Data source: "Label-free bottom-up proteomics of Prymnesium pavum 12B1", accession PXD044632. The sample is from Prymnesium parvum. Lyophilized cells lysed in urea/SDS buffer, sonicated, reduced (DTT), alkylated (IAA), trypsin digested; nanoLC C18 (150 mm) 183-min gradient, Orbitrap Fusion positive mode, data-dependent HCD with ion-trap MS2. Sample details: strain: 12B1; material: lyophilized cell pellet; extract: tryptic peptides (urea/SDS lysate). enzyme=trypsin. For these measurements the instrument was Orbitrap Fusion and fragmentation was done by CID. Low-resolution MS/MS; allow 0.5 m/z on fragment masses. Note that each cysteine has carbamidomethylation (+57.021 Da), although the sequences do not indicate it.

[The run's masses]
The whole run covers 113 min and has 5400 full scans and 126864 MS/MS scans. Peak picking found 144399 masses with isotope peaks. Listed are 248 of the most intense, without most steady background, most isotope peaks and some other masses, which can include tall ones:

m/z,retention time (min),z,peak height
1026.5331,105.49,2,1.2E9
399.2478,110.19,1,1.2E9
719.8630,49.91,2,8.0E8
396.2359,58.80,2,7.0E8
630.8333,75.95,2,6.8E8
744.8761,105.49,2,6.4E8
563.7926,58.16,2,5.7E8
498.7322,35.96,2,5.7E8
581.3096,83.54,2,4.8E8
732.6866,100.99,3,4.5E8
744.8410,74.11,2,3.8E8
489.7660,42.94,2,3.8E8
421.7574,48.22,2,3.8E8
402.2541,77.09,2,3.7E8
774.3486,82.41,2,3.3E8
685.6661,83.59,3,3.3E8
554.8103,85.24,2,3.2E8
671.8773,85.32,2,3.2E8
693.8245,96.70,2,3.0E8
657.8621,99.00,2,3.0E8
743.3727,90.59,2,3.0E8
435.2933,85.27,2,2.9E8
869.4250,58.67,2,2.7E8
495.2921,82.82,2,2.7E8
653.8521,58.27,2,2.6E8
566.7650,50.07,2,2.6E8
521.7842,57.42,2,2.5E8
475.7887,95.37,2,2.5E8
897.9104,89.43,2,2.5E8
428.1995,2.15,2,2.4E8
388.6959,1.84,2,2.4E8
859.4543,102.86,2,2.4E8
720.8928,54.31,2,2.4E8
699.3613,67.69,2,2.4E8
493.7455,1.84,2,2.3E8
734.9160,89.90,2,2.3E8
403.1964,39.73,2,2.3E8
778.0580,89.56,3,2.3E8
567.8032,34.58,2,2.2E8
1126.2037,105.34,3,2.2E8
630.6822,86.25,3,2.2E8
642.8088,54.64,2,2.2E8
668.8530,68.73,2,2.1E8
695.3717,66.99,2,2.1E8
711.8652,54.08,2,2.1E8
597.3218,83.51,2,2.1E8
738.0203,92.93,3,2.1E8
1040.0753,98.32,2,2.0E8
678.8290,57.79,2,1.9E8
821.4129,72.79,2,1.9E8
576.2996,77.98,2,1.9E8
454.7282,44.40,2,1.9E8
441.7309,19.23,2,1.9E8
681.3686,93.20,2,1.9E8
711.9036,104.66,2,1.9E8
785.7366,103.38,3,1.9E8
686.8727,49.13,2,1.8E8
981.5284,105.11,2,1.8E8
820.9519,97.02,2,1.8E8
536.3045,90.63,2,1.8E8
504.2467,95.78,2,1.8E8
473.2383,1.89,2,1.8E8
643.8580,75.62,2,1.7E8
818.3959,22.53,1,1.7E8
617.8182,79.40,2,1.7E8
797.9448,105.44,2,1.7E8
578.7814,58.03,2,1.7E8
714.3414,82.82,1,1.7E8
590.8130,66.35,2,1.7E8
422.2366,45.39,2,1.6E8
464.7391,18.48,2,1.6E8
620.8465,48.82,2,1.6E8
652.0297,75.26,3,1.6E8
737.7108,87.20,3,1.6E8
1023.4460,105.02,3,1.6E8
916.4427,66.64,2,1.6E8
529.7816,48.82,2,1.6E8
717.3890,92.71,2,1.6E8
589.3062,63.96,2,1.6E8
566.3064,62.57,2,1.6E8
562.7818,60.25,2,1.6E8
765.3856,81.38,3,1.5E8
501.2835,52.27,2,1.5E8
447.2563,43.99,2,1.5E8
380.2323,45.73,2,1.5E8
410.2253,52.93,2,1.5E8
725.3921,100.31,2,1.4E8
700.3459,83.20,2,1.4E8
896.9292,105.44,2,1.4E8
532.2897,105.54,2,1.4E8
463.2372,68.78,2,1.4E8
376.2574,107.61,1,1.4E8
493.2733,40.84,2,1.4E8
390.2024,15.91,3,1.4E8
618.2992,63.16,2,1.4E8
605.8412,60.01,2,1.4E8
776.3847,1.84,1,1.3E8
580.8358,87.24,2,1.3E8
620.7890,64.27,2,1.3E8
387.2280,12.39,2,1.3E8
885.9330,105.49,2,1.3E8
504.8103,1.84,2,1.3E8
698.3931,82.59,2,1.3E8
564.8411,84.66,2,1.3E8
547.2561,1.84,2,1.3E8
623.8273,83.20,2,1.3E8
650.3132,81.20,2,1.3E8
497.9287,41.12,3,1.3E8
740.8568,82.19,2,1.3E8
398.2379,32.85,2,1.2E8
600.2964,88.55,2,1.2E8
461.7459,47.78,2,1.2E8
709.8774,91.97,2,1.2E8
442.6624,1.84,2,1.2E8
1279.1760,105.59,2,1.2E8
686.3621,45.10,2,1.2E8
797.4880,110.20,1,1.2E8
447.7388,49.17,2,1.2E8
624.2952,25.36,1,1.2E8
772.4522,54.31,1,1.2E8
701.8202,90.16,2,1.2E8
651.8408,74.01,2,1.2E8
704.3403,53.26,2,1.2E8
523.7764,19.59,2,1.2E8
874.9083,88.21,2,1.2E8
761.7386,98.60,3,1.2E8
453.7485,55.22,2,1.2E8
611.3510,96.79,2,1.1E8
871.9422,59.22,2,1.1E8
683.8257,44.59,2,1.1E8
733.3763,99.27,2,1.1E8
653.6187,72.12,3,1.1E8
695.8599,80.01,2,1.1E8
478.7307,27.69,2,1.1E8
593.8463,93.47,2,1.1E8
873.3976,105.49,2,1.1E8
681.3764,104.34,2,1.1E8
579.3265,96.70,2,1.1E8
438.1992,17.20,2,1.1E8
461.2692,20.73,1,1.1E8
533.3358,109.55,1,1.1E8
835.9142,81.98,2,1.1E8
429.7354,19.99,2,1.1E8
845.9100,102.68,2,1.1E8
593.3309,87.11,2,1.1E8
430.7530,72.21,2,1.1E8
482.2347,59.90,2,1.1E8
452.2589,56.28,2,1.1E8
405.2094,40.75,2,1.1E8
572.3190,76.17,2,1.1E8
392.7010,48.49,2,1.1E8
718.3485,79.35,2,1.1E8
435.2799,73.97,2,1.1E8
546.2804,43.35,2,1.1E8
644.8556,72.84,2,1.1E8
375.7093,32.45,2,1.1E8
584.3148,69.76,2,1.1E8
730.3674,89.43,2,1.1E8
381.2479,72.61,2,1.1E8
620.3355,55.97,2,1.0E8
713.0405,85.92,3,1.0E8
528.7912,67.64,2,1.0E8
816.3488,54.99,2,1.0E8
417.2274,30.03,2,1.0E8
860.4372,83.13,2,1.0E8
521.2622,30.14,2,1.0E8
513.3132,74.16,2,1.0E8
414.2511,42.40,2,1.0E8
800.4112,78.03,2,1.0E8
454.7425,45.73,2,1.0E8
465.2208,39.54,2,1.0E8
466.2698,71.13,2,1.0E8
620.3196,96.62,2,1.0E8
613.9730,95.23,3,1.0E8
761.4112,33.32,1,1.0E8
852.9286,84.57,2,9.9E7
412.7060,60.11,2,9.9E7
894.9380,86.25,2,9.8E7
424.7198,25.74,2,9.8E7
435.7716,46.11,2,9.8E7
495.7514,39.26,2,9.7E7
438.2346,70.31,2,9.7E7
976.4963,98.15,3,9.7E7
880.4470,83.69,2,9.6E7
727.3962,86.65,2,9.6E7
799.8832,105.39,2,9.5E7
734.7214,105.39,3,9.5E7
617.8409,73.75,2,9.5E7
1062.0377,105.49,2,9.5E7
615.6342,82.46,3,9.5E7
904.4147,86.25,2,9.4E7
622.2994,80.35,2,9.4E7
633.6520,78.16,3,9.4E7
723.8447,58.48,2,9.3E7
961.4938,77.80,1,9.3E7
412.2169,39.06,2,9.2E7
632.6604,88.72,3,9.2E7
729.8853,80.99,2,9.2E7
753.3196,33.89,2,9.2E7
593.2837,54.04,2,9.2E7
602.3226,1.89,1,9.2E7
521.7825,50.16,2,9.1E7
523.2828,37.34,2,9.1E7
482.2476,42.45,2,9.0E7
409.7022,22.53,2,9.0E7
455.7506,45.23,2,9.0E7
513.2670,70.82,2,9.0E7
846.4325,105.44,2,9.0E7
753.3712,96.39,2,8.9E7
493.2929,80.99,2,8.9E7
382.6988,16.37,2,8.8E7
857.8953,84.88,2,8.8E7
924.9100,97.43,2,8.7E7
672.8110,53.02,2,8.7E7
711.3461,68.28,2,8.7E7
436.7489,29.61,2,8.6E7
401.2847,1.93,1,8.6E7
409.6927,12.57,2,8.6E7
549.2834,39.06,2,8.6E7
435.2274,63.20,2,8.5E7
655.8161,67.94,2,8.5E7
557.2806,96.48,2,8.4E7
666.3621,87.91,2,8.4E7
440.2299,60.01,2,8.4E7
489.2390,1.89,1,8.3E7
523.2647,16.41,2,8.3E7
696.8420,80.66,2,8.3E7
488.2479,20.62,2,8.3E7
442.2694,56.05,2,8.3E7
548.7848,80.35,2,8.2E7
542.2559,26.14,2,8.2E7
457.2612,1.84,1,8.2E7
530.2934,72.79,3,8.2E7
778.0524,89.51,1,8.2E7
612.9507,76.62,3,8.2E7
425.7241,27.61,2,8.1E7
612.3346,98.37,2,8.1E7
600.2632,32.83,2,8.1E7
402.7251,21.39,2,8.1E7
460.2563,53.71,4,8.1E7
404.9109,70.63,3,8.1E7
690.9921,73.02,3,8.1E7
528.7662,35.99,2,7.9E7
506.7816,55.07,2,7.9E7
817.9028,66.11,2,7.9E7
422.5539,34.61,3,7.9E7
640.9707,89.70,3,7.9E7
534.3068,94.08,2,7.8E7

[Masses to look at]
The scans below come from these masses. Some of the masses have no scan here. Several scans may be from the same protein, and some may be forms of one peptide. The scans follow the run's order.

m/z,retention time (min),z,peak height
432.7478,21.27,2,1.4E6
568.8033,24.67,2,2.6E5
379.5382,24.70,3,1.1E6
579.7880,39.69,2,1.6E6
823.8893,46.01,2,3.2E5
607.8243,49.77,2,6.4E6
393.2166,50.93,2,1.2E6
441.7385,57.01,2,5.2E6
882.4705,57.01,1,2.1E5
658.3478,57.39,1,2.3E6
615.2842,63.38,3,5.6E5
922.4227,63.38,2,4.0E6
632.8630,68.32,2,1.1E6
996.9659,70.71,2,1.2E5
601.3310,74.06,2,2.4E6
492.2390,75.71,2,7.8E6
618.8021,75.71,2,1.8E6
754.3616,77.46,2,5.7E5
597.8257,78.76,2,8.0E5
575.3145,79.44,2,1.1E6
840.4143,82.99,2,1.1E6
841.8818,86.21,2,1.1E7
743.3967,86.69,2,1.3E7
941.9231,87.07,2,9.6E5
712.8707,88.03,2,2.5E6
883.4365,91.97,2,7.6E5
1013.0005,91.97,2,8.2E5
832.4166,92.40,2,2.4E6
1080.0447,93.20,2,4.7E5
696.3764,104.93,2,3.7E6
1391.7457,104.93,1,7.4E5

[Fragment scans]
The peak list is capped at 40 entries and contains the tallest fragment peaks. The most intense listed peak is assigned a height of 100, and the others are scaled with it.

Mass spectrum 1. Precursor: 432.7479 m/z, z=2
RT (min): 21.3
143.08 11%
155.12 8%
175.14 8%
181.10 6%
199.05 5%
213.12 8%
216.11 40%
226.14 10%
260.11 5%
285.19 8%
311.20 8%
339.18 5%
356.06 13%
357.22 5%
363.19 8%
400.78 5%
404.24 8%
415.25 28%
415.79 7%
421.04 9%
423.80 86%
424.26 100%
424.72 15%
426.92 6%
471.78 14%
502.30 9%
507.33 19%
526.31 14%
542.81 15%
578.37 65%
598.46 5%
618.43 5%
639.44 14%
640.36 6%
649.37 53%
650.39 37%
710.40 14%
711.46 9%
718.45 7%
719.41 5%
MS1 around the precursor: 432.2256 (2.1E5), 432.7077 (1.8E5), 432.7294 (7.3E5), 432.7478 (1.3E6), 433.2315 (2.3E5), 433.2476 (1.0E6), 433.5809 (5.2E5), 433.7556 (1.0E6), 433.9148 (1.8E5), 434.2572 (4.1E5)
First choice: GPAIEHLK (high)
Peaks accounted for: 260.11 -> y2, 526.31 -> y4, 639.44 -> y5, 710.40 -> y6, 356.06 -> y6²⁺, 404.24 -> y7²⁺, 155.12 -> b2, 226.14 -> b3, 339.18 -> b4, 718.45 -> b7, 311.20 -> a4 or y5-H2O²⁺, 423.80 -> parent-H2O²⁺, 640.36 -> y5 13C

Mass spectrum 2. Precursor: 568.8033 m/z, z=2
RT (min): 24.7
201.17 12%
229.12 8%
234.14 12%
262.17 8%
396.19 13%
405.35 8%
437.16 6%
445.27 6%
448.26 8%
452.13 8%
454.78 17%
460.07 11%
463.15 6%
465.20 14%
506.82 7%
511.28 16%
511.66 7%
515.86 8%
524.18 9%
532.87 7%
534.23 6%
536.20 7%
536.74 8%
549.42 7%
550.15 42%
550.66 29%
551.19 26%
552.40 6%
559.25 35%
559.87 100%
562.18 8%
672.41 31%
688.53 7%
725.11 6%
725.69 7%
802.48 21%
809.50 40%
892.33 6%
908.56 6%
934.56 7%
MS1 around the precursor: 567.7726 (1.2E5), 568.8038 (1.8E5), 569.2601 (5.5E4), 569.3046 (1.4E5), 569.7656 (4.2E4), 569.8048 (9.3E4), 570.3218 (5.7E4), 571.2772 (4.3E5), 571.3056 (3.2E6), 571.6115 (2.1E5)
First choice: DLVHSHITSK (high)
Peaks accounted for: 234.14 -> y2, 448.26 -> y4, 672.41 -> y6, 809.50 -> y7, 405.35 -> y7²⁺, 908.56 -> y8, 454.78 -> y8²⁺, 511.28 -> y9²⁺, 229.12 -> b2, 465.20 -> b4, 802.48 -> b7, 396.19 -> y7-H2O²⁺, 534.23 -> b5-H2O, 201.17 -> a2, 437.16 -> a4, 559.87 -> parent-H2O²⁺

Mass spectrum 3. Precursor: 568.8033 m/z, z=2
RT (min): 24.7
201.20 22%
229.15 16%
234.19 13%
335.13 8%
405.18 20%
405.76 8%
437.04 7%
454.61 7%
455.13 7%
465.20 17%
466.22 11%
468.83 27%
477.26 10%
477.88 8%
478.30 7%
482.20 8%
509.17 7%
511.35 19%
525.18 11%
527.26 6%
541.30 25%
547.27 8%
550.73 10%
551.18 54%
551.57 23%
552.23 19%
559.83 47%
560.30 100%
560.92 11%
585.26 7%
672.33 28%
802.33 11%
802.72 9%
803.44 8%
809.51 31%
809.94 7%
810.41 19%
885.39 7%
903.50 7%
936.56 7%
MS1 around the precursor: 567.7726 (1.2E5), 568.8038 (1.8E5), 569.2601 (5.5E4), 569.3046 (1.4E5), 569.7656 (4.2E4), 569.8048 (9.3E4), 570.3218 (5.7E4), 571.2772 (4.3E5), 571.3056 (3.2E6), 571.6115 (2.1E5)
The same precursor as scan 2 and at about the same time. The peaks in common include that scan's b4, b7, y2, y6, y7, y7²⁺, y8²⁺ and y9²⁺.
First choice: DLVHSHITSK (high)
Peaks accounted for: 234.19 -> y2, 335.13 -> y3, 585.26 -> y5, 672.33 -> y6, 809.51 -> y7, 405.18 -> y7²⁺, 454.61 -> y8²⁺, 511.35 -> y9²⁺, 229.15 -> b2, 465.20 -> b4, 802.33 -> b7, 903.50 -> b8, 885.39 -> b8-H2O, 201.20 -> a2, 437.04 -> a4, 559.83 -> parent-H2O²⁺

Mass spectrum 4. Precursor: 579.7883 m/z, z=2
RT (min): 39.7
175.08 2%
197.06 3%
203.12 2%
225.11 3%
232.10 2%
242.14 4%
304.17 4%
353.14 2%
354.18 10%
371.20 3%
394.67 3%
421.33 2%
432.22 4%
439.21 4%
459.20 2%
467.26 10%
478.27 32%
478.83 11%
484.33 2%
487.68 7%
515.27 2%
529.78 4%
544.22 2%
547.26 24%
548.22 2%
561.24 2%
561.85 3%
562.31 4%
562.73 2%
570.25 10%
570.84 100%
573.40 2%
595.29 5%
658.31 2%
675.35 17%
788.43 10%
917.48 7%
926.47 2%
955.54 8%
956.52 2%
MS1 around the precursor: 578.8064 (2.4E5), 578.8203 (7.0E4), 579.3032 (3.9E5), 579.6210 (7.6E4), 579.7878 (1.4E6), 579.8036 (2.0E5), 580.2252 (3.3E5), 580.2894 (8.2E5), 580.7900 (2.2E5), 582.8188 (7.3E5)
First choice: QLELQDQER (high)
Peaks accounted for: 175.08 -> y1, 304.17 -> y2, 432.22 -> y3, 547.26 -> y4, 675.35 -> y5, 788.43 -> y6, 394.67 -> y6²⁺, 917.48 -> y7, 242.14 -> b2, 371.20 -> b3, 484.33 -> b4, 658.31 -> y5-NH3, 225.11 -> b2-NH3, 353.14 -> b3-H2O, 354.18 -> b3-NH3, 467.26 -> b4-NH3, 595.29 -> b5-NH3, 570.84 -> parent-H2O²⁺, 548.22 -> y4 13C

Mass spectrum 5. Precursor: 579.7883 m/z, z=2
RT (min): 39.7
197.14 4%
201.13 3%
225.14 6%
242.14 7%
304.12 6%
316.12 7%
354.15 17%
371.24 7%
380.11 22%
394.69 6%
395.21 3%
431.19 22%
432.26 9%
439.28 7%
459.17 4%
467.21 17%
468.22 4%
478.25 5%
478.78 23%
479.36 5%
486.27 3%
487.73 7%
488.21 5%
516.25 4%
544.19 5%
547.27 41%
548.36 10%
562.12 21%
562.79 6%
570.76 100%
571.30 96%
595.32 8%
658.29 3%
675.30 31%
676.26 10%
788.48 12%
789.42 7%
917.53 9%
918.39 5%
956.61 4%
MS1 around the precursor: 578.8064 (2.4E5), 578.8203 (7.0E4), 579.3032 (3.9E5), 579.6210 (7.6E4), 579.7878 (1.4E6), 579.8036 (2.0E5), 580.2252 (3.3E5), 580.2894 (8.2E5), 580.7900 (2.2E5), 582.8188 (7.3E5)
Same precursor as scan 4 and at about the same time. Shared peaks include scan 4's b3, y2, y3, y4, y5, y6, y6²⁺ and y7.
First choice: QLELQDQER (high)
Peaks accounted for: 304.12 -> y2, 432.26 -> y3, 547.27 -> y4, 675.30 -> y5, 788.48 -> y6, 394.69 -> y6²⁺, 917.53 -> y7, 459.17 -> y7²⁺, 242.14 -> b2, 371.24 -> b3, 658.29 -> y5-NH3, 225.14 -> b2-NH3, 354.15 -> b3-NH3, 467.21 -> b4-NH3, 595.32 -> b5-NH3, 570.76 -> parent-H2O²⁺, 468.22 -> b4-NH3 13C, 548.36 -> y4 13C, 676.26 -> y5 13C, 789.42 -> y6 13C, 918.39 -> y7 13C

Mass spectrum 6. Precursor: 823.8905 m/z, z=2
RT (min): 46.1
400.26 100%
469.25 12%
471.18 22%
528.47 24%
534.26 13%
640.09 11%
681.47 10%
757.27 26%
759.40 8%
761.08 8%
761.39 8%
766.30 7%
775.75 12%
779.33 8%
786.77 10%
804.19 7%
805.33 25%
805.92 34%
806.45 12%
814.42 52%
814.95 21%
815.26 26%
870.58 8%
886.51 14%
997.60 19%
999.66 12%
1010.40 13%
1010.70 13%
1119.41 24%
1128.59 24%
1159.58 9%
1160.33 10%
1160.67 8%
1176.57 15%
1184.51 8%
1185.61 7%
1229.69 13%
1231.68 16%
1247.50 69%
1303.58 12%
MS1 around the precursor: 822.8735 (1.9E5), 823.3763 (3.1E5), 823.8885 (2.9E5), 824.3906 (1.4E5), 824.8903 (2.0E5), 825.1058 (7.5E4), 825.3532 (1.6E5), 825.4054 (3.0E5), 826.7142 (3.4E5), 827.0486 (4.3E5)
First choice: TASCVEIETQGAPQR (high)
Peaks accounted for: 400.26 -> y3, 471.18 -> y4, 528.47 -> y5, 757.27 -> y7, 886.51 -> y8, 999.66 -> y9, 1128.59 -> y10, 761.39 -> b7, 1119.41 -> b10, 1176.57 -> b11, 1247.50 -> b12, 1159.58 -> b11-NH3, 1229.69 -> b12-H2O, 814.42 -> parent-H2O²⁺

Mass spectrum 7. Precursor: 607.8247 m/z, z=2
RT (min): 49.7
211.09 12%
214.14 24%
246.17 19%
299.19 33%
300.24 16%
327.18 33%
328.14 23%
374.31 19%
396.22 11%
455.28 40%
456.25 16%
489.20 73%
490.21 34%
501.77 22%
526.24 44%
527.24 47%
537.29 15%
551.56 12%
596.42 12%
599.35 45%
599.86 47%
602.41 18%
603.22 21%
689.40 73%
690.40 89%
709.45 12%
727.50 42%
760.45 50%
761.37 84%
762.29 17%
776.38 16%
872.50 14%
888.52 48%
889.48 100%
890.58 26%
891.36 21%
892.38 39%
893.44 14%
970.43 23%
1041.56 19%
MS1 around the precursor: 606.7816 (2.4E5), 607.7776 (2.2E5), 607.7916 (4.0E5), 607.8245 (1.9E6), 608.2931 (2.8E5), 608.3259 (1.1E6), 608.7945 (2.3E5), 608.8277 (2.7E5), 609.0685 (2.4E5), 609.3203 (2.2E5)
First choice: AAAIQASLDQAR (high)
Peaks accounted for: 246.17 -> y2, 374.31 -> y3, 489.20 -> y4, 602.41 -> y5, 689.40 -> y6, 760.45 -> y7, 888.52 -> y8, 501.77 -> y9²⁺, 214.14 -> b3, 327.18 -> b4, 455.28 -> b5, 526.24 -> b6, 596.42 -> b7-NH3, 709.45 -> b8-NH3, 299.19 -> a4, 456.25 -> b5 13C

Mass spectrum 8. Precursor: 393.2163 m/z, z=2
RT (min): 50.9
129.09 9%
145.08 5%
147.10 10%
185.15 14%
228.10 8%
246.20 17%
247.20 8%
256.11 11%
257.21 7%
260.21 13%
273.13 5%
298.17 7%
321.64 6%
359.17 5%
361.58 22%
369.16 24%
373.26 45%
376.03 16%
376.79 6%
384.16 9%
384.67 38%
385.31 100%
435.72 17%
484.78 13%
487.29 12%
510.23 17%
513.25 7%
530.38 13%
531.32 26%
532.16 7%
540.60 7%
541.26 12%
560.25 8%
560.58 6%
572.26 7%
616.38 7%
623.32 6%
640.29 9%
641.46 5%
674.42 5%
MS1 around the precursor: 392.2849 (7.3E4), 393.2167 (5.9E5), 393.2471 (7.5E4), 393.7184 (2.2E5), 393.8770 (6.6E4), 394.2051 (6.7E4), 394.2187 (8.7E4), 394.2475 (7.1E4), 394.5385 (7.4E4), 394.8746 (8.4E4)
First choice: unknown

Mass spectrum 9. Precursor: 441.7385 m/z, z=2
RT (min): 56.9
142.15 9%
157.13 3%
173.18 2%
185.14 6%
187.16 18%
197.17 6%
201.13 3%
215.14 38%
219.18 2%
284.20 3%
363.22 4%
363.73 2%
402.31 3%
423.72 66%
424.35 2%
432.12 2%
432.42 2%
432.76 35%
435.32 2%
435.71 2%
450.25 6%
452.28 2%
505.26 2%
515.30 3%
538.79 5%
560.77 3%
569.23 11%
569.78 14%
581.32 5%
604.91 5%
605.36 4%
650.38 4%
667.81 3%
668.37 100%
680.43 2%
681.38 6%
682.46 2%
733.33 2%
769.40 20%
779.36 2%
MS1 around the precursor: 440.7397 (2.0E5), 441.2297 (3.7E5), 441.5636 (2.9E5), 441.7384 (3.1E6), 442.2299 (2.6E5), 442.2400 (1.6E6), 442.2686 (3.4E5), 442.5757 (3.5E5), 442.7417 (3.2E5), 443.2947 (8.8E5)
First choice: ITSMGFVK (high)
Peaks accounted for: 450.25 -> y4, 581.32 -> y5, 668.37 -> y6, 769.40 -> y7, 215.14 -> b2, 650.38 -> y6-H2O, 197.17 -> b2-H2O, 284.20 -> b3-H2O, 187.16 -> a2, 432.76 -> parent-H2O²⁺

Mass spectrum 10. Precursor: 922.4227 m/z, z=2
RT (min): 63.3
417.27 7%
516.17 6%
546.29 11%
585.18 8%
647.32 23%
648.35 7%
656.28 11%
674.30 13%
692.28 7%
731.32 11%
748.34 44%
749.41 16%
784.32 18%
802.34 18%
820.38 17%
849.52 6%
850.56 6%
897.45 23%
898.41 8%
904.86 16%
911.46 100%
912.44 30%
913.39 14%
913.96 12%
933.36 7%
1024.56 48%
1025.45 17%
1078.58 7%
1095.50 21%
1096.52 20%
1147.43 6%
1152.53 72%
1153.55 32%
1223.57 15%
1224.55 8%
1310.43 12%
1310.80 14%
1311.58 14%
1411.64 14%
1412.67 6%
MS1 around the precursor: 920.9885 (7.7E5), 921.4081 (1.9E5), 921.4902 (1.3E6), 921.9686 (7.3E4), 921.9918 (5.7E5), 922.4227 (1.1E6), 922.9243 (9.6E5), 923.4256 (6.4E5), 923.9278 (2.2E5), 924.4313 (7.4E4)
First choice: AEMTTSAGAIYTTENAGR (high)
Peaks accounted for: 417.27 -> y4, 546.29 -> y5, 647.32 -> y6, 748.34 -> y7, 911.46 -> y8, 1024.56 -> y9, 1095.50 -> y10, 1152.53 -> y11, 1223.57 -> y12, 1310.80 -> y13, 1411.64 -> y14, 692.28 -> b7, 820.38 -> b9, 933.36 -> b10, 1096.52 -> b11, 516.17 -> b5-H2O, 674.30 -> b7-H2O, 802.34 -> b9-H2O, 731.32 -> b8-H2O or y7-NH3, 648.35 -> y6 13C, 912.44 -> y8 13C, 1025.45 -> y9 13C, 1153.55 -> y11 13C, 1224.55 -> y12 13C, 1412.67 -> y14 13C

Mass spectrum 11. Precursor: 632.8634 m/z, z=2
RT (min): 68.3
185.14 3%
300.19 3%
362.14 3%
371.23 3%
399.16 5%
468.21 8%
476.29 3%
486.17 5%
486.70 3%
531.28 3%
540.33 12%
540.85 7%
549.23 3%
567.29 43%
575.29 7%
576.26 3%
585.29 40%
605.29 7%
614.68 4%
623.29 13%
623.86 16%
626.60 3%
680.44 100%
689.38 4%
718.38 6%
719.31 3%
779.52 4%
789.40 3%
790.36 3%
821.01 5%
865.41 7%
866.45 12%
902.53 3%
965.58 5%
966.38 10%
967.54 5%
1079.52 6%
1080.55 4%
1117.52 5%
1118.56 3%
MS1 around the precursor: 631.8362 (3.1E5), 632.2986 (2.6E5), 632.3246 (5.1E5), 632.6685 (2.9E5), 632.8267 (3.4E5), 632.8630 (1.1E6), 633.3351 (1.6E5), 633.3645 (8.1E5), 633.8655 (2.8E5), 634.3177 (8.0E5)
First choice: LATLHSIGVPEK (fairly high)
Peaks accounted for: 866.45 -> y8, 540.85 -> y10²⁺, 185.14 -> b2, 399.16 -> b4, 623.29 -> b6, 567.29 -> y11-H2O²⁺, 605.29 -> b6-H2O, 718.38 -> b7-H2O, 371.23 -> a4, 623.86 -> parent-H2O²⁺, 719.31 -> b7-H2O 13C

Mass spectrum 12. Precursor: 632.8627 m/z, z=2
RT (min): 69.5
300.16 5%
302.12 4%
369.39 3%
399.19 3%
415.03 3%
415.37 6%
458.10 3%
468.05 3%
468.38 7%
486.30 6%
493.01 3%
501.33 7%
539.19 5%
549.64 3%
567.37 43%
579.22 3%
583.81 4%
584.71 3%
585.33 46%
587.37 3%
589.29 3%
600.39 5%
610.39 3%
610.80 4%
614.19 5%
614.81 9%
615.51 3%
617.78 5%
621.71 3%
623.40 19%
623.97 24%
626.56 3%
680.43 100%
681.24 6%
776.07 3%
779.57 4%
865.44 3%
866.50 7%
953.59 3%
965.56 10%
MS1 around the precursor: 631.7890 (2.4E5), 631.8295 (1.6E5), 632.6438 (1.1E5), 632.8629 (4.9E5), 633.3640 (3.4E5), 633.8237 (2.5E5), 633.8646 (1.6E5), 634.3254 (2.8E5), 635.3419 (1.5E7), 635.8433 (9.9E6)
First choice: LATLHSIGVPEK (very low); alternatively SKLATIDTFLR (very low)
More than one peptide fits the precursor and some of the fragments.
Peaks accounted for (first sequence): 866.50 -> y8, 399.19 -> b4, 623.40 -> b6, 567.37 -> y11-H2O²⁺, 623.97 -> parent-H2O²⁺

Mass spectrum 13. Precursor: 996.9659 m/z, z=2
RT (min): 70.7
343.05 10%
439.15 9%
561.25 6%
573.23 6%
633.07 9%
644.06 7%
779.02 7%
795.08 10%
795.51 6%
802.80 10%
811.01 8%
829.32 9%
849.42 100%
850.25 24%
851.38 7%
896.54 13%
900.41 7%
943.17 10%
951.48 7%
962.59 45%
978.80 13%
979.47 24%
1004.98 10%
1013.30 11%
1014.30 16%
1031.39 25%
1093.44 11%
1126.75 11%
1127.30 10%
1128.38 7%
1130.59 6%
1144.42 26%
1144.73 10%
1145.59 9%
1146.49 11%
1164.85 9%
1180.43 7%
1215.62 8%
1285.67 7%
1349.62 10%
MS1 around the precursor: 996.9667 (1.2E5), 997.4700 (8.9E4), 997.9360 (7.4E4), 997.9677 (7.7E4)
First choice: AETAEAANAAMLPGTCSSIK (fairly high)
Peaks accounted for: 849.42 -> y8, 962.59 -> y9, 1093.44 -> y10, 1349.62 -> y13, 811.01 -> y16²⁺, 573.23 -> b6, 644.06 -> b7, 829.32 -> b9, 900.41 -> b10, 1031.39 -> b11, 1144.42 -> b12, 1146.49 -> y11-H2O, 1013.30 -> b11-H2O, 1014.30 -> b11-NH3, 850.25 -> y8 13C

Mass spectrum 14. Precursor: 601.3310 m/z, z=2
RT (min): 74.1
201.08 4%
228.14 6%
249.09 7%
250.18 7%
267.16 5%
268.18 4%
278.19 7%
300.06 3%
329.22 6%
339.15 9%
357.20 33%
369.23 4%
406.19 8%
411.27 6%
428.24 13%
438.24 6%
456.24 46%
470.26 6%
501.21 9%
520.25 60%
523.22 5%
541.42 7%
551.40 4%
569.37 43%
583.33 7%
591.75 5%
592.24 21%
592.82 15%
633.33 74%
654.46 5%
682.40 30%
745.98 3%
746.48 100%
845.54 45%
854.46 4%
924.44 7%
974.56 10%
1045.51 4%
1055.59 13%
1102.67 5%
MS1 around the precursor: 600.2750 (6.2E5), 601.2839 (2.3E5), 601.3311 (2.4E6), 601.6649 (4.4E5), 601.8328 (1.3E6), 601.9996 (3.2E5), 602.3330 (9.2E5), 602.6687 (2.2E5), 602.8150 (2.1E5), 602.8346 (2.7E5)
First choice: VGAEVIINQMK (high)
Peaks accounted for: 278.19 -> y2, 406.19 -> y3, 520.25 -> y4, 633.33 -> y5, 746.48 -> y6, 845.54 -> y7, 974.56 -> y8, 1045.51 -> y9, 523.22 -> y9²⁺, 1102.67 -> y10, 228.14 -> b3, 357.20 -> b4, 456.24 -> b5, 569.37 -> b6, 682.40 -> b7, 924.44 -> b9, 1055.59 -> b10, 339.15 -> b4-H2O, 438.24 -> b5-H2O, 551.40 -> b6-H2O, 329.22 -> a4, 428.24 -> a5, 541.42 -> a6, 654.46 -> a7, 592.24 -> parent-H2O²⁺

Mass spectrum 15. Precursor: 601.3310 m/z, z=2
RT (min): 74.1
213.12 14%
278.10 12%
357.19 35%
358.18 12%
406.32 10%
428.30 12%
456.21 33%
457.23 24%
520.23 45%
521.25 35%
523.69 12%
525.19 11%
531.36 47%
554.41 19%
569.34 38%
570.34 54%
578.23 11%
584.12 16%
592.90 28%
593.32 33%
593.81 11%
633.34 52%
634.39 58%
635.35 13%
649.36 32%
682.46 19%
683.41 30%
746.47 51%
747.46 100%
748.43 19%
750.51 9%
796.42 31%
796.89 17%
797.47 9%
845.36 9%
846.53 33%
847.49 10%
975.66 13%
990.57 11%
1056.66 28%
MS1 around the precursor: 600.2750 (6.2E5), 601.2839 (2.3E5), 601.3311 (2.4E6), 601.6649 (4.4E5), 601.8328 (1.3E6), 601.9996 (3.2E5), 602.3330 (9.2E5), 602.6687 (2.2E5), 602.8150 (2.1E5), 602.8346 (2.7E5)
The same precursor as scan 14 and at about the same time. Shared peaks include scan 14's b6, b7, y2, y3, y4, y5, y6 and y7.
First choice: VGAEVIINQMK (high)
Peaks accounted for: 278.10 -> y2, 406.32 -> y3, 520.23 -> y4, 633.34 -> y5, 746.47 -> y6, 845.36 -> y7, 357.19 -> b4, 456.21 -> b5, 569.34 -> b6, 682.46 -> b7, 796.42 -> b8, 428.30 -> a5, 358.18 -> b4 13C

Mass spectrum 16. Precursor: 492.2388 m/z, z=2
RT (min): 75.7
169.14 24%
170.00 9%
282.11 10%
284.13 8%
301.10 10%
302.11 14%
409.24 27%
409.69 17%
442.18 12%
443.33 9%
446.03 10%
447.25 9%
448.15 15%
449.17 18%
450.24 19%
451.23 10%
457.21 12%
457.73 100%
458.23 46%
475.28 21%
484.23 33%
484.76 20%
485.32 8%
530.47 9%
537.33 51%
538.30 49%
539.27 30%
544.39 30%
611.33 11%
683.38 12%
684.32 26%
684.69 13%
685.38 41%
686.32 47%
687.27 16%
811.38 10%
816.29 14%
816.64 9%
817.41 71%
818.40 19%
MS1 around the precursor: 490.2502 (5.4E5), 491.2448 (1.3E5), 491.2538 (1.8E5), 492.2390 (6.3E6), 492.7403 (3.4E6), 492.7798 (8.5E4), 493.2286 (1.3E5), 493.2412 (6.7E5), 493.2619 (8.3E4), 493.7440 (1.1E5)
First choice: unidentified

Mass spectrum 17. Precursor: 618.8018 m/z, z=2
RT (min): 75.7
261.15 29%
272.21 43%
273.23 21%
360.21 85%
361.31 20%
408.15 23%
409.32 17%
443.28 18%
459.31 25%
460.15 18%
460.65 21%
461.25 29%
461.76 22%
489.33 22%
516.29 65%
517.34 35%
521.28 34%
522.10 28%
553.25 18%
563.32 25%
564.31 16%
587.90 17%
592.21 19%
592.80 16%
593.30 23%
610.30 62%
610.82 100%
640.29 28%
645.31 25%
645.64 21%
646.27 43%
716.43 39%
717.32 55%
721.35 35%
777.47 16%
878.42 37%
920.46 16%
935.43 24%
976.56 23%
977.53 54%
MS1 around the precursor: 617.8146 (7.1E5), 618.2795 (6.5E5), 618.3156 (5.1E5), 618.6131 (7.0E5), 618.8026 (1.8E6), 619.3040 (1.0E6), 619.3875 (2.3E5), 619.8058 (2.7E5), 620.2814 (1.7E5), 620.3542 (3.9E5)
First choice: MEFLAEGVGQR (high)
Peaks accounted for: 360.21 -> y3, 459.31 -> y4, 516.29 -> y5, 645.31 -> y6, 716.43 -> y7, 976.56 -> y9, 553.25 -> y10²⁺, 261.15 -> b2, 408.15 -> b3, 521.28 -> b4, 592.21 -> b5, 721.35 -> b6, 361.31 -> y3 13C

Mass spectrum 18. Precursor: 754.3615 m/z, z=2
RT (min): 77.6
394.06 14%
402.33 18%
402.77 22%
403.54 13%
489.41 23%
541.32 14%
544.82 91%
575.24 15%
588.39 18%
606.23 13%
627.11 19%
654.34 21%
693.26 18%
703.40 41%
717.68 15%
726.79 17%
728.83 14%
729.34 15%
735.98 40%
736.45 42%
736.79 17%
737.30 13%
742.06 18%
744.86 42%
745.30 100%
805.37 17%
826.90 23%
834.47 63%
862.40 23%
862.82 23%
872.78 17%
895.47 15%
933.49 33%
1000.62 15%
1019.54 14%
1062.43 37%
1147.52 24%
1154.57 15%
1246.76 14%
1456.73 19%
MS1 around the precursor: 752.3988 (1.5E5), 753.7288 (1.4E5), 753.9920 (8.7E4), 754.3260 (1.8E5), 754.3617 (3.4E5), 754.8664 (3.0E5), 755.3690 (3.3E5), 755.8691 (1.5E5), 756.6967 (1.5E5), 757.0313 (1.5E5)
First choice: ISNMEVMDVQVSR (high)
Peaks accounted for: 489.41 -> y4, 588.39 -> y5, 703.40 -> y6, 834.47 -> y7, 933.49 -> y8, 1062.43 -> y9, 654.34 -> y11²⁺, 575.24 -> b5, 805.37 -> b7, 1019.54 -> b9, 1147.52 -> b10, 745.30 -> parent-H2O²⁺

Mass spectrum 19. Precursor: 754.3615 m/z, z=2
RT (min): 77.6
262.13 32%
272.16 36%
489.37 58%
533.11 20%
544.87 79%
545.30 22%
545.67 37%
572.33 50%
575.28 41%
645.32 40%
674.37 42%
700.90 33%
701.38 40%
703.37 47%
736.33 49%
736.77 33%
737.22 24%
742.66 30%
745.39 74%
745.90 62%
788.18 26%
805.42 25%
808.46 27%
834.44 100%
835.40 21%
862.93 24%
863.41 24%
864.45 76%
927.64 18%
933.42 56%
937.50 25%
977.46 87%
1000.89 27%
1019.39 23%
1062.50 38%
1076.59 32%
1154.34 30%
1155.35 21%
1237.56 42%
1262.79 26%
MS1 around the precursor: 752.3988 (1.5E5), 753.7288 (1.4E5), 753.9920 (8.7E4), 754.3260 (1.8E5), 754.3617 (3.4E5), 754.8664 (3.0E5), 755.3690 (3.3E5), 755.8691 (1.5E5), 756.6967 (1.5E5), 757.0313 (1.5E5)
Same precursor as scan 18 and at about the same time. Shared peaks include scan 18's b5, b7, b9, y4, y6, y7, y8 and y9.
First choice: ISNMEVMDVQVSR (high)
Peaks accounted for: 262.13 -> y2, 489.37 -> y4, 703.37 -> y6, 834.44 -> y7, 933.42 -> y8, 1062.50 -> y9, 575.28 -> b5, 674.37 -> b6, 805.42 -> b7, 1019.39 -> b9, 745.39 -> parent-H2O²⁺, 835.40 -> y7 13C

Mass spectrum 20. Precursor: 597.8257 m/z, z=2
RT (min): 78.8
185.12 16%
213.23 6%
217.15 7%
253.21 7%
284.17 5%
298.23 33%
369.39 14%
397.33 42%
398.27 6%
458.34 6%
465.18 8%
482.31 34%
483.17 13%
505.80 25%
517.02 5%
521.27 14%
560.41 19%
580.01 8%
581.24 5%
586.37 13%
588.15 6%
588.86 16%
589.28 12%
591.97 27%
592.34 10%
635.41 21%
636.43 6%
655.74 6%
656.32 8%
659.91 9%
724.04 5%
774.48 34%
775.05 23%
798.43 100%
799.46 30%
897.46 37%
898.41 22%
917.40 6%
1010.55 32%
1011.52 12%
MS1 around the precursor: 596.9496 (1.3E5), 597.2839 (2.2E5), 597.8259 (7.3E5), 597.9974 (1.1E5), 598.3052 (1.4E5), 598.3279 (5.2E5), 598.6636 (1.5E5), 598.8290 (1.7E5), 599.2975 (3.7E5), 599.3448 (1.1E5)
First choice: IALVYNPYGGK (high)
Peaks accounted for: 521.27 -> y5, 635.41 -> y6, 798.43 -> y7, 897.46 -> y8, 1010.55 -> y9, 505.80 -> y9²⁺, 185.12 -> b2, 298.23 -> b3, 397.33 -> b4, 560.41 -> b5, 656.32 -> b6-H2O, 917.40 -> b8-NH3, 369.39 -> a4, 588.86 -> parent-H2O²⁺, 398.27 -> b4 13C, 636.43 -> y6 13C, 799.46 -> y7 13C, 898.41 -> y8 13C, 1011.52 -> y9 13C

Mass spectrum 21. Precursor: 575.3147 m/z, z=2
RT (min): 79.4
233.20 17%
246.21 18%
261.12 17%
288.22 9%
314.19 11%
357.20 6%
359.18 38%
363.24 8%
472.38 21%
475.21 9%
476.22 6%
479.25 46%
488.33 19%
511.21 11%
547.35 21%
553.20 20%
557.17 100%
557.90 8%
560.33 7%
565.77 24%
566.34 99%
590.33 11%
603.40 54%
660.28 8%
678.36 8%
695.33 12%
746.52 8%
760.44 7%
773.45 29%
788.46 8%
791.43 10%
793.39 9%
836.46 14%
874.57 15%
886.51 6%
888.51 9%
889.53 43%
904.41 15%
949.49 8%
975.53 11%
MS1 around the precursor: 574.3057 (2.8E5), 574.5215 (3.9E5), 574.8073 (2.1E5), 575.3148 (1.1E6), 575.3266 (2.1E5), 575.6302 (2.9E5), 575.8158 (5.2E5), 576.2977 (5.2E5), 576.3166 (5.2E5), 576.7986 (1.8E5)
First choice: SSTTGIMLLAR (high)
Peaks accounted for: 246.21 -> y2, 472.38 -> y4, 603.40 -> y5, 874.57 -> y8, 488.33 -> y9²⁺, 547.35 -> b6, 678.36 -> b7, 791.43 -> b8, 904.41 -> b9, 660.28 -> b7-H2O, 886.51 -> b9-H2O, 359.18 -> y3 or b4-H2O, 773.45 -> y7 or b8-H2O, 975.53 -> b10 or y9, 566.34 -> parent-H2O²⁺

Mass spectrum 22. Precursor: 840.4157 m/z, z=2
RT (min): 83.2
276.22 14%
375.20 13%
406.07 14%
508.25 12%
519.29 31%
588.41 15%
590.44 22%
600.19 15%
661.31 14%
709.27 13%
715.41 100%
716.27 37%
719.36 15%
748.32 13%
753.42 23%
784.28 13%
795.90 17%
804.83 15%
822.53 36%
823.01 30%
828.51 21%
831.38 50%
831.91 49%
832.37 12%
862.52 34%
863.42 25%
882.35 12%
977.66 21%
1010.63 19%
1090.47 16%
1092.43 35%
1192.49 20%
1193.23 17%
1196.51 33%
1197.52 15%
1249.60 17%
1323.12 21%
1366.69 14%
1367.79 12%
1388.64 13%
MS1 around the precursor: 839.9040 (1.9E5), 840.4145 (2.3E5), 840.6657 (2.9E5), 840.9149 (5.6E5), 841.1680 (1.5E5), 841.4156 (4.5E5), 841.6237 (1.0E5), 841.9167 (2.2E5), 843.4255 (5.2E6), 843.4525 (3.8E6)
First choice: LAEGLWM(+15.99)TTAGGEISK (high)
Peaks accounted for: 590.44 -> y6, 661.31 -> y7, 863.42 -> y9, 1010.63 -> y10, 1196.51 -> y11, 1366.69 -> y13, 748.32 -> y14²⁺, 1090.47 -> b10, 831.38 -> parent-H2O²⁺, 1197.52 -> y11 13C, 1367.79 -> y13 13C

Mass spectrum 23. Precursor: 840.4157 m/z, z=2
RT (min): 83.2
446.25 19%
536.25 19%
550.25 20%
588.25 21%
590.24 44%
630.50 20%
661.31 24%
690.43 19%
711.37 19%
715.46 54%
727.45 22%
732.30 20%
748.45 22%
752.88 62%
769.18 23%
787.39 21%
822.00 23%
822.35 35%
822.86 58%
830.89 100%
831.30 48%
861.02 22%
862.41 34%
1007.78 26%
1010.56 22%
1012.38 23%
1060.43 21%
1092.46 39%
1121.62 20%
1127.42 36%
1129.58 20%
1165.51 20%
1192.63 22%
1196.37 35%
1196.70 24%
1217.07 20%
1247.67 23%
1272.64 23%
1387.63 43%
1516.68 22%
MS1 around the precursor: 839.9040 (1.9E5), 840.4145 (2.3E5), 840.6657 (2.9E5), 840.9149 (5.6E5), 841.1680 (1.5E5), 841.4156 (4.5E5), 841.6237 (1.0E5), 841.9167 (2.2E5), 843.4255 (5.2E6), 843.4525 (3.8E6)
Same precursor as scan 22 and at about the same time. The peaks in common include scan 22's y6, y7, y10, y11 and y14²⁺.
First choice: LAEGLWM(+15.99)TTAGGEISK (fairly high)
Peaks accounted for: 590.24 -> y6, 661.31 -> y7, 1010.56 -> y10, 1196.37 -> y11, 748.45 -> y14²⁺, 1129.58 -> b11-H2O, 831.30 -> parent-H2O²⁺

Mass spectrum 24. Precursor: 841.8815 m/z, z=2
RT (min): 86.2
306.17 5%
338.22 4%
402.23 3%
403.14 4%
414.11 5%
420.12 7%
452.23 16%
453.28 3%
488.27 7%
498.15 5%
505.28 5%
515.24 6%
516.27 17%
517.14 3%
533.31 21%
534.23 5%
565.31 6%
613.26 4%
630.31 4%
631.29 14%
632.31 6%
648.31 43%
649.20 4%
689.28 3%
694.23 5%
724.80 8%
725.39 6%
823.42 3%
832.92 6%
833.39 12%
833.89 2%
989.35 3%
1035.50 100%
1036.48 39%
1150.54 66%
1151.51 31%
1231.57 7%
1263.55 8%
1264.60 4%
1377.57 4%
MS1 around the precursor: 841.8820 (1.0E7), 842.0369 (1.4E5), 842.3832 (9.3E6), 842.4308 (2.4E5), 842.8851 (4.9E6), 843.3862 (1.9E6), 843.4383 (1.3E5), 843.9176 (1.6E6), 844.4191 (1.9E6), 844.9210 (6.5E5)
First choice: SFANLDPDEEINYR (high)
Peaks accounted for: 338.22 -> y2, 452.23 -> y3, 565.31 -> y4, 694.23 -> y5, 823.42 -> y6, 1035.50 -> y8, 1150.54 -> y9, 1263.55 -> y10, 1377.57 -> y11, 689.28 -> y11²⁺, 724.80 -> y12²⁺, 306.17 -> b3, 420.12 -> b4, 533.31 -> b5, 648.31 -> b6, 989.35 -> b9, 1231.57 -> b11, 402.23 -> b4-H2O, 403.14 -> b4-NH3, 515.24 -> b5-H2O, 516.27 -> b5-NH3, 630.31 -> b6-H2O, 631.29 -> b6-NH3, 505.28 -> a5, 832.92 -> parent-H2O²⁺, 453.28 -> y3 13C, 517.14 -> b5-NH3 13C, 534.23 -> b5 13C, 649.20 -> b6 13C, 1036.48 -> y8 13C, 1151.51 -> y9 13C, 1264.60 -> y10 13C

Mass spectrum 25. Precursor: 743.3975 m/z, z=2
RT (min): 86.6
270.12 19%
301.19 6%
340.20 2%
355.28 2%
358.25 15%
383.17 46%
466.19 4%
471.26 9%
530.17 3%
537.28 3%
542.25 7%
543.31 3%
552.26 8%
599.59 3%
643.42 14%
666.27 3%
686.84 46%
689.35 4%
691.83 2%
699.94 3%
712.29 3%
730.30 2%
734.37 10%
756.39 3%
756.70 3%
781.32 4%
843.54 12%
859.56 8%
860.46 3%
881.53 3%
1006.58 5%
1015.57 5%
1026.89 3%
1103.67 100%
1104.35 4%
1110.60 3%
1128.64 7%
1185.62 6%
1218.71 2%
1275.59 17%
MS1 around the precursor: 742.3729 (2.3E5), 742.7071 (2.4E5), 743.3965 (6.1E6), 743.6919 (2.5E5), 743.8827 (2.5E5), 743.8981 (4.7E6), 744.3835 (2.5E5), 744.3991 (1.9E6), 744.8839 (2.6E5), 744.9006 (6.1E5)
First choice: LPGDPYSITALGPGK (high)
Peaks accounted for: 301.19 -> y3, 358.25 -> y4, 471.26 -> y5, 542.25 -> y6, 756.39 -> y8, 843.54 -> y9, 1006.58 -> y10, 1103.67 -> y11, 552.26 -> y11²⁺, 1218.71 -> y12, 1275.59 -> y13, 686.84 -> y14²⁺, 383.17 -> b4, 730.30 -> b7, 1015.57 -> b10, 1128.64 -> b11, 1185.62 -> b12, 340.20 -> y4-H2O, 712.29 -> b7-H2O, 1110.60 -> b11-H2O, 355.28 -> a4, 643.42 -> y7 or b6, 734.37 -> parent-H2O²⁺, 543.31 -> y6 13C

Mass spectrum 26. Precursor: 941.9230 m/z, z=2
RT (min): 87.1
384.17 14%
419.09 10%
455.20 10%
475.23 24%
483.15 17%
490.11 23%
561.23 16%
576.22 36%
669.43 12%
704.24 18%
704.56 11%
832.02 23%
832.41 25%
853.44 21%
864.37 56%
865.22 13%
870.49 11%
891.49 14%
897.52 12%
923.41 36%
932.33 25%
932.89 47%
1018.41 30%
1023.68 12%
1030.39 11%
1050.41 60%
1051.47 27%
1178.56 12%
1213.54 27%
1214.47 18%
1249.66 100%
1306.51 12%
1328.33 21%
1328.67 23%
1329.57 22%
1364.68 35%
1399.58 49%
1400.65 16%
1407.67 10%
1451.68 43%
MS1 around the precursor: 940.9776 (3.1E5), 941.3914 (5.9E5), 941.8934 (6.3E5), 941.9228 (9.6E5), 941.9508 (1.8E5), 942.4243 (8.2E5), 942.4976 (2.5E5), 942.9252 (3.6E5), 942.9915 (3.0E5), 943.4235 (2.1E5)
First choice: SSASVSDPEGLCFEEIR (fairly high)
Peaks accounted for: 853.44 -> y6, 1023.68 -> y8, 1249.66 -> y10, 1364.68 -> y11, 1451.68 -> y12, 1030.39 -> b11, 832.41 -> a9, 932.89 -> parent-H2O²⁺

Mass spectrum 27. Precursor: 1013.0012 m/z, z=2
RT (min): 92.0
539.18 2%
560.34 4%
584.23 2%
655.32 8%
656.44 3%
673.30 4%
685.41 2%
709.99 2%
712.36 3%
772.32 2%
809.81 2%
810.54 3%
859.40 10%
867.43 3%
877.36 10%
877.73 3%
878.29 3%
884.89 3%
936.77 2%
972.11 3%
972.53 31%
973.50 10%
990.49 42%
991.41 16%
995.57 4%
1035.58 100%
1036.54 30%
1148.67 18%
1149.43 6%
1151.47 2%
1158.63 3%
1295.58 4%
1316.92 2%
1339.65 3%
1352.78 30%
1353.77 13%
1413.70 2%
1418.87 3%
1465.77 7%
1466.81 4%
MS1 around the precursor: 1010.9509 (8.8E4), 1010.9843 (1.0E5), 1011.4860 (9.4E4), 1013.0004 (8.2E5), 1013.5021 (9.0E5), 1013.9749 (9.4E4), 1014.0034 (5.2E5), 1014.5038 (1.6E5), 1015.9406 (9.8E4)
First choice: SDAGGTALGFIPAGTGNTYVR (fairly high)
Peaks accounted for: 810.54 -> y7, 867.43 -> y8, 1035.58 -> y10, 1148.67 -> y11, 1295.58 -> y12, 1352.78 -> y13, 1465.77 -> y14, 560.34 -> b7, 673.30 -> b8, 877.36 -> b10, 990.49 -> b11, 1158.63 -> b13, 655.32 -> b8-H2O, 712.36 -> b9-H2O, 859.40 -> b10-H2O, 972.53 -> b11-H2O, 656.44 -> b8-H2O 13C, 973.50 -> b11-H2O 13C, 991.41 -> b11 13C, 1036.54 -> y10 13C, 1353.77 -> y13 13C, 1466.81 -> y14 13C

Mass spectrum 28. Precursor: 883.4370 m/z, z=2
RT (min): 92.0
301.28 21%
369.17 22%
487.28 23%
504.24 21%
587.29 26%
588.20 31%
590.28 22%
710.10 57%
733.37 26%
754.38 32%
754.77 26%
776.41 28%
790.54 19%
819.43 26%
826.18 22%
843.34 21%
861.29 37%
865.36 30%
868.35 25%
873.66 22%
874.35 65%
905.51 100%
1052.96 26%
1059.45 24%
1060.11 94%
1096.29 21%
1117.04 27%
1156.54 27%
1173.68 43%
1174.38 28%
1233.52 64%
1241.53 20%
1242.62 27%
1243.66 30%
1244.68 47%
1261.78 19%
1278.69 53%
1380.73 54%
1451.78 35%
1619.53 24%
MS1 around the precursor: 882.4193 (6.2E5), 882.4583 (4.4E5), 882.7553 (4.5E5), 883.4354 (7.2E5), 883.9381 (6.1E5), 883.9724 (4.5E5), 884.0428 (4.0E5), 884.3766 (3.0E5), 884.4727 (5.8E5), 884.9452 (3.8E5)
First choice: VSQAFDNVEWSATALK (high)
Peaks accounted for: 590.28 -> y6, 776.41 -> y7, 905.51 -> y8, 1233.52 -> y11, 1380.73 -> y12, 1451.78 -> y13, 790.54 -> y14²⁺, 861.29 -> b8, 369.17 -> b4-NH3, 843.34 -> b8-H2O, 874.35 -> parent-H2O²⁺

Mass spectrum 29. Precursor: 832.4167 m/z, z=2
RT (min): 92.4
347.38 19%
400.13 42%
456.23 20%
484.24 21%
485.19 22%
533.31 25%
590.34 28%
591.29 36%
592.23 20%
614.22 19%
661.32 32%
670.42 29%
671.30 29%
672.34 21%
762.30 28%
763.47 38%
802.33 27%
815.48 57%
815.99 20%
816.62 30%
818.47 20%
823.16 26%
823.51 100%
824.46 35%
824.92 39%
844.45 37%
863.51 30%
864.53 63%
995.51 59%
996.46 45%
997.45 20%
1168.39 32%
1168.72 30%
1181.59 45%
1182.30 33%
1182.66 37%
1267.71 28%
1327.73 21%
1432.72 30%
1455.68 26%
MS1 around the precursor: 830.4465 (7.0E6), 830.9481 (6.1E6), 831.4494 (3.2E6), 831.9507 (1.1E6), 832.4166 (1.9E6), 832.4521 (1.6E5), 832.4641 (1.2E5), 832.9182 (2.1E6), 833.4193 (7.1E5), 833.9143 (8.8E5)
Relative to scan 22, this peptide measures about 16.00 Da lighter. Shared peaks include that scan's y6, y7 and y9.
First choice: LAEGLWMTTAGGEISK (high)
Peaks accounted for: 347.38 -> y3, 533.31 -> y5, 590.34 -> y6, 661.32 -> y7, 762.30 -> y8, 863.51 -> y9, 484.24 -> b5, 670.42 -> b6, 456.23 -> a5, 823.51 -> parent-H2O²⁺

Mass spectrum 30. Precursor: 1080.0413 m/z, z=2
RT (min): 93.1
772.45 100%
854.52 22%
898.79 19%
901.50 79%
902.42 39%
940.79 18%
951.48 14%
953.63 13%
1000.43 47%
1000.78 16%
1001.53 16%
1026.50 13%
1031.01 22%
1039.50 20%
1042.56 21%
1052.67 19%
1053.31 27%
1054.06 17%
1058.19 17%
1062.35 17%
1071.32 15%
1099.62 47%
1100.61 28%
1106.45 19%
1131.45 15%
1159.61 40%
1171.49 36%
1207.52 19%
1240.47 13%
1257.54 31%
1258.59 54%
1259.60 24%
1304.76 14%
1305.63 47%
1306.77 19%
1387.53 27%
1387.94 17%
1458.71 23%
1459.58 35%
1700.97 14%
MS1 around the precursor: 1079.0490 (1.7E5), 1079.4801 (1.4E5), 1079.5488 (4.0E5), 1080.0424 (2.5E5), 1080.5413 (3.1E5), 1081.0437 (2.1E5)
First choice: SSTIDVAEVSAVVEPAAEQTR (fairly high)
Peaks accounted for: 772.45 -> y7, 901.50 -> y8, 1000.43 -> y9, 1099.62 -> y10, 1257.54 -> y12, 1159.61 -> b12, 1258.59 -> b13, 1387.53 -> b14, 1042.56 -> b11-H2O, 1240.47 -> b13-H2O or y12-NH3, 1071.32 -> parent-H2O²⁺, 1100.61 -> y10 13C, 1259.60 -> b13 13C

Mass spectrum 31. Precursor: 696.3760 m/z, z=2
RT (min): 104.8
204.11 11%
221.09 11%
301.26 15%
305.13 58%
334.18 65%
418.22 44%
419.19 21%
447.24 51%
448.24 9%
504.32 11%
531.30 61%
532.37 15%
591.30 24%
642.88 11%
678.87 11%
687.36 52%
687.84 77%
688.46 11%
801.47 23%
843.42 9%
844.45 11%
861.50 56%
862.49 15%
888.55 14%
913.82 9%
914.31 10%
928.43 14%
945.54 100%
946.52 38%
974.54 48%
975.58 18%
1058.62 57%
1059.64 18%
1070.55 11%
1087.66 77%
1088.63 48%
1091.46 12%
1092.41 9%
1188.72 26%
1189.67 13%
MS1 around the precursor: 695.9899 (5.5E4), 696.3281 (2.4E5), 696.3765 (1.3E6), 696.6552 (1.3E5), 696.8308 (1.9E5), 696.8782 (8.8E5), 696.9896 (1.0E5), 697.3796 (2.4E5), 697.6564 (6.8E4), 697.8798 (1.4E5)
First choice: GYILGSNGVLLTNA (high)
Peaks accounted for: 204.11 -> y2, 305.13 -> y3, 418.22 -> y4, 531.30 -> y5, 801.47 -> y8, 888.55 -> y9, 945.54 -> y10, 1058.62 -> y11, 221.09 -> b2, 334.18 -> b3, 447.24 -> b4, 504.32 -> b5, 591.30 -> b6, 861.50 -> b9, 974.54 -> b10, 1087.66 -> b11, 1188.72 -> b12, 928.43 -> y10-NH3, 843.42 -> b9-H2O, 844.45 -> b9-NH3, 1070.55 -> b11-NH3, 448.24 -> b4 13C, 532.37 -> y5 13C, 862.49 -> b9 13C, 946.52 -> y10 13C, 975.58 -> b10 13C, 1059.64 -> y11 13C, 1088.63 -> b11 13C, 1189.67 -> b12 13C

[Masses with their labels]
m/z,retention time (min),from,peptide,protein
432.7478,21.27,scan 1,GPAIEHLK,Transmembrane protein 231 (A0AB34K7R5)
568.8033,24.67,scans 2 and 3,DLVHSHITSK,Transglutaminase-like domain-containing protein (A0AB34IC40)
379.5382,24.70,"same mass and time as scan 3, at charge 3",DLVHSHITSK,Transglutaminase-like domain-containing protein (A0AB34IC40)
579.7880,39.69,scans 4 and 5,QLELQDQER,Cilia- and flagella-associated protein 45 (A0AB34IJ60)
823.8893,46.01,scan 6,TASCVEIETQGAPQR,DAGKc domain-containing protein (A0AB34J993)
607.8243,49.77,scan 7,AAAIQASLDQAR,Cilia- and flagella-associated protein 45 (A0AB34IJ60)
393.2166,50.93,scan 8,unassigned,-
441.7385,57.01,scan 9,ITSMGFVK,Photosynthesis system II assembly factor Ycf48/Hcf136-like domain-containing protein (A0AB34K0B2)
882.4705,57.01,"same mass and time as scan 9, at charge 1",ITSMGFVK,Photosynthesis system II assembly factor Ycf48/Hcf136-like domain-containing protein (A0AB34K0B2)
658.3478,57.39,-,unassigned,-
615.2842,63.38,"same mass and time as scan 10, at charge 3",AEMTTSAGAIYTTENAGR,Photosynthesis system II assembly factor Ycf48/Hcf136-like domain-containing protein (A0AB34K0B2)
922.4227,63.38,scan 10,AEMTTSAGAIYTTENAGR,Photosynthesis system II assembly factor Ycf48/Hcf136-like domain-containing protein (A0AB34K0B2)
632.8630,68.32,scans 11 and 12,LATLHSIGVPEK,Cilia- and flagella-associated protein 45 (A0AB34IJ60)
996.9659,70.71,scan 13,AETAEAANAAMLPGTCSSIK,Cilia- and flagella-associated protein 43 (A0AB34JDP8)
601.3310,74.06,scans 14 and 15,VGAEVIINQMK,Cilia- and flagella-associated protein 45 (A0AB34IJ60)
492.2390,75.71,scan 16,unassigned,-
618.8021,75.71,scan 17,MEFLAEGVGQR,Cilia- and flagella-associated protein 45 (A0AB34IJ60)
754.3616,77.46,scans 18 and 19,ISNMEVMDVQVSR,Transglutaminase-like domain-containing protein (A0AB34IC40)
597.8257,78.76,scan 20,IALVYNPYGGK,DAGKc domain-containing protein (A0AB34J993)
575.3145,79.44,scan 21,SSTTGIMLLAR,Transmembrane protein 231 (A0AB34K7R5)
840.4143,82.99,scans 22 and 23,LAEGLWM(+15.99)TTAGGEISK,Photosynthesis system II assembly factor Ycf48/Hcf136-like domain-containing protein (A0AB34K0B2)
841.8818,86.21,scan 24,SFANLDPDEEINYR,Photosynthesis system II assembly factor Ycf48/Hcf136-like domain-containing protein (A0AB34K0B2)
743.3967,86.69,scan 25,LPGDPYSITALGPGK,Photosynthesis system II assembly factor Ycf48/Hcf136-like domain-containing protein (A0AB34K0B2)
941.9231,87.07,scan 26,SSASVSDPEGLCFEEIR,Cilia- and flagella-associated protein 43 (A0AB34JDP8)
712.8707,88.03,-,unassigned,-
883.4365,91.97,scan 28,VSQAFDNVEWSATALK,Cilia- and flagella-associated protein 43 (A0AB34JDP8)
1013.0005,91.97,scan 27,SDAGGTALGFIPAGTGNTYVR,DAGKc domain-containing protein (A0AB34J993)
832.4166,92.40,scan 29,LAEGLWMTTAGGEISK,Photosynthesis system II assembly factor Ycf48/Hcf136-like domain-containing protein (A0AB34K0B2)
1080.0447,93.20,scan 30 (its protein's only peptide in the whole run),SSTIDVAEVSAVVEPAAEQTR,Phosphate transporter (A0AB34JEA8) (rests on one peptide)
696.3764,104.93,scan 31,GYILGSNGVLLTNA,Photosynthesis system II assembly factor Ycf48/Hcf136-like domain-containing protein (A0AB34K0B2)
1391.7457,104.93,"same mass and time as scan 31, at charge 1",GYILGSNGVLLTNA,Photosynthesis system II assembly factor Ycf48/Hcf136-like domain-containing protein (A0AB34K0B2)

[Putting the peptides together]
- Scans 1 and 21: 2 peptides of Transmembrane protein 231 (AB1Y20_000009, A0AB34K7R5). These scans cover residues 175-185 and 226-233 of its 255 residues.
- Scans 2, 3, 18 and 19: 2 peptides of Transglutaminase-like domain-containing protein (AB1Y20_016598, A0AB34IC40). These scans cover residues 119-131 and 467-476 of its 622 residues.
- Scans 4, 5, 7, 11, 14, 15 and 17: 5 peptides of Cilia- and flagella-associated protein 45 (AB1Y20_011796, A0AB34IJ60). These scans cover residues 205-215, 224-232, 362-373, 443-453 and 471-482 of its 493 residues. Scan 12 may belong here too.
- Scans 6, 20 and 27: 3 peptides of DAGKc domain-containing protein (AB1Y20_004272, A0AB34J993). These scans cover residues 34-44, 112-132 and 307-321 of its 354 residues.
- Scans 9, 10, 22, 23, 24, 25, 29 and 31: 6 peptides of Photosynthesis system II assembly factor Ycf48/Hcf136-like domain-containing protein (AB1Y20_020750, A0AB34K0B2). These scans cover residues 115-128, 167-199, 273-280, 283-298 and 377-390 of its 390 residues.
- Scans 13, 26 and 28: 3 peptides of Cilia- and flagella-associated protein 43 (AB1Y20_023015, A0AB34JDP8). These scans cover residues 510-529, 723-738 and 763-779 of its 954 residues.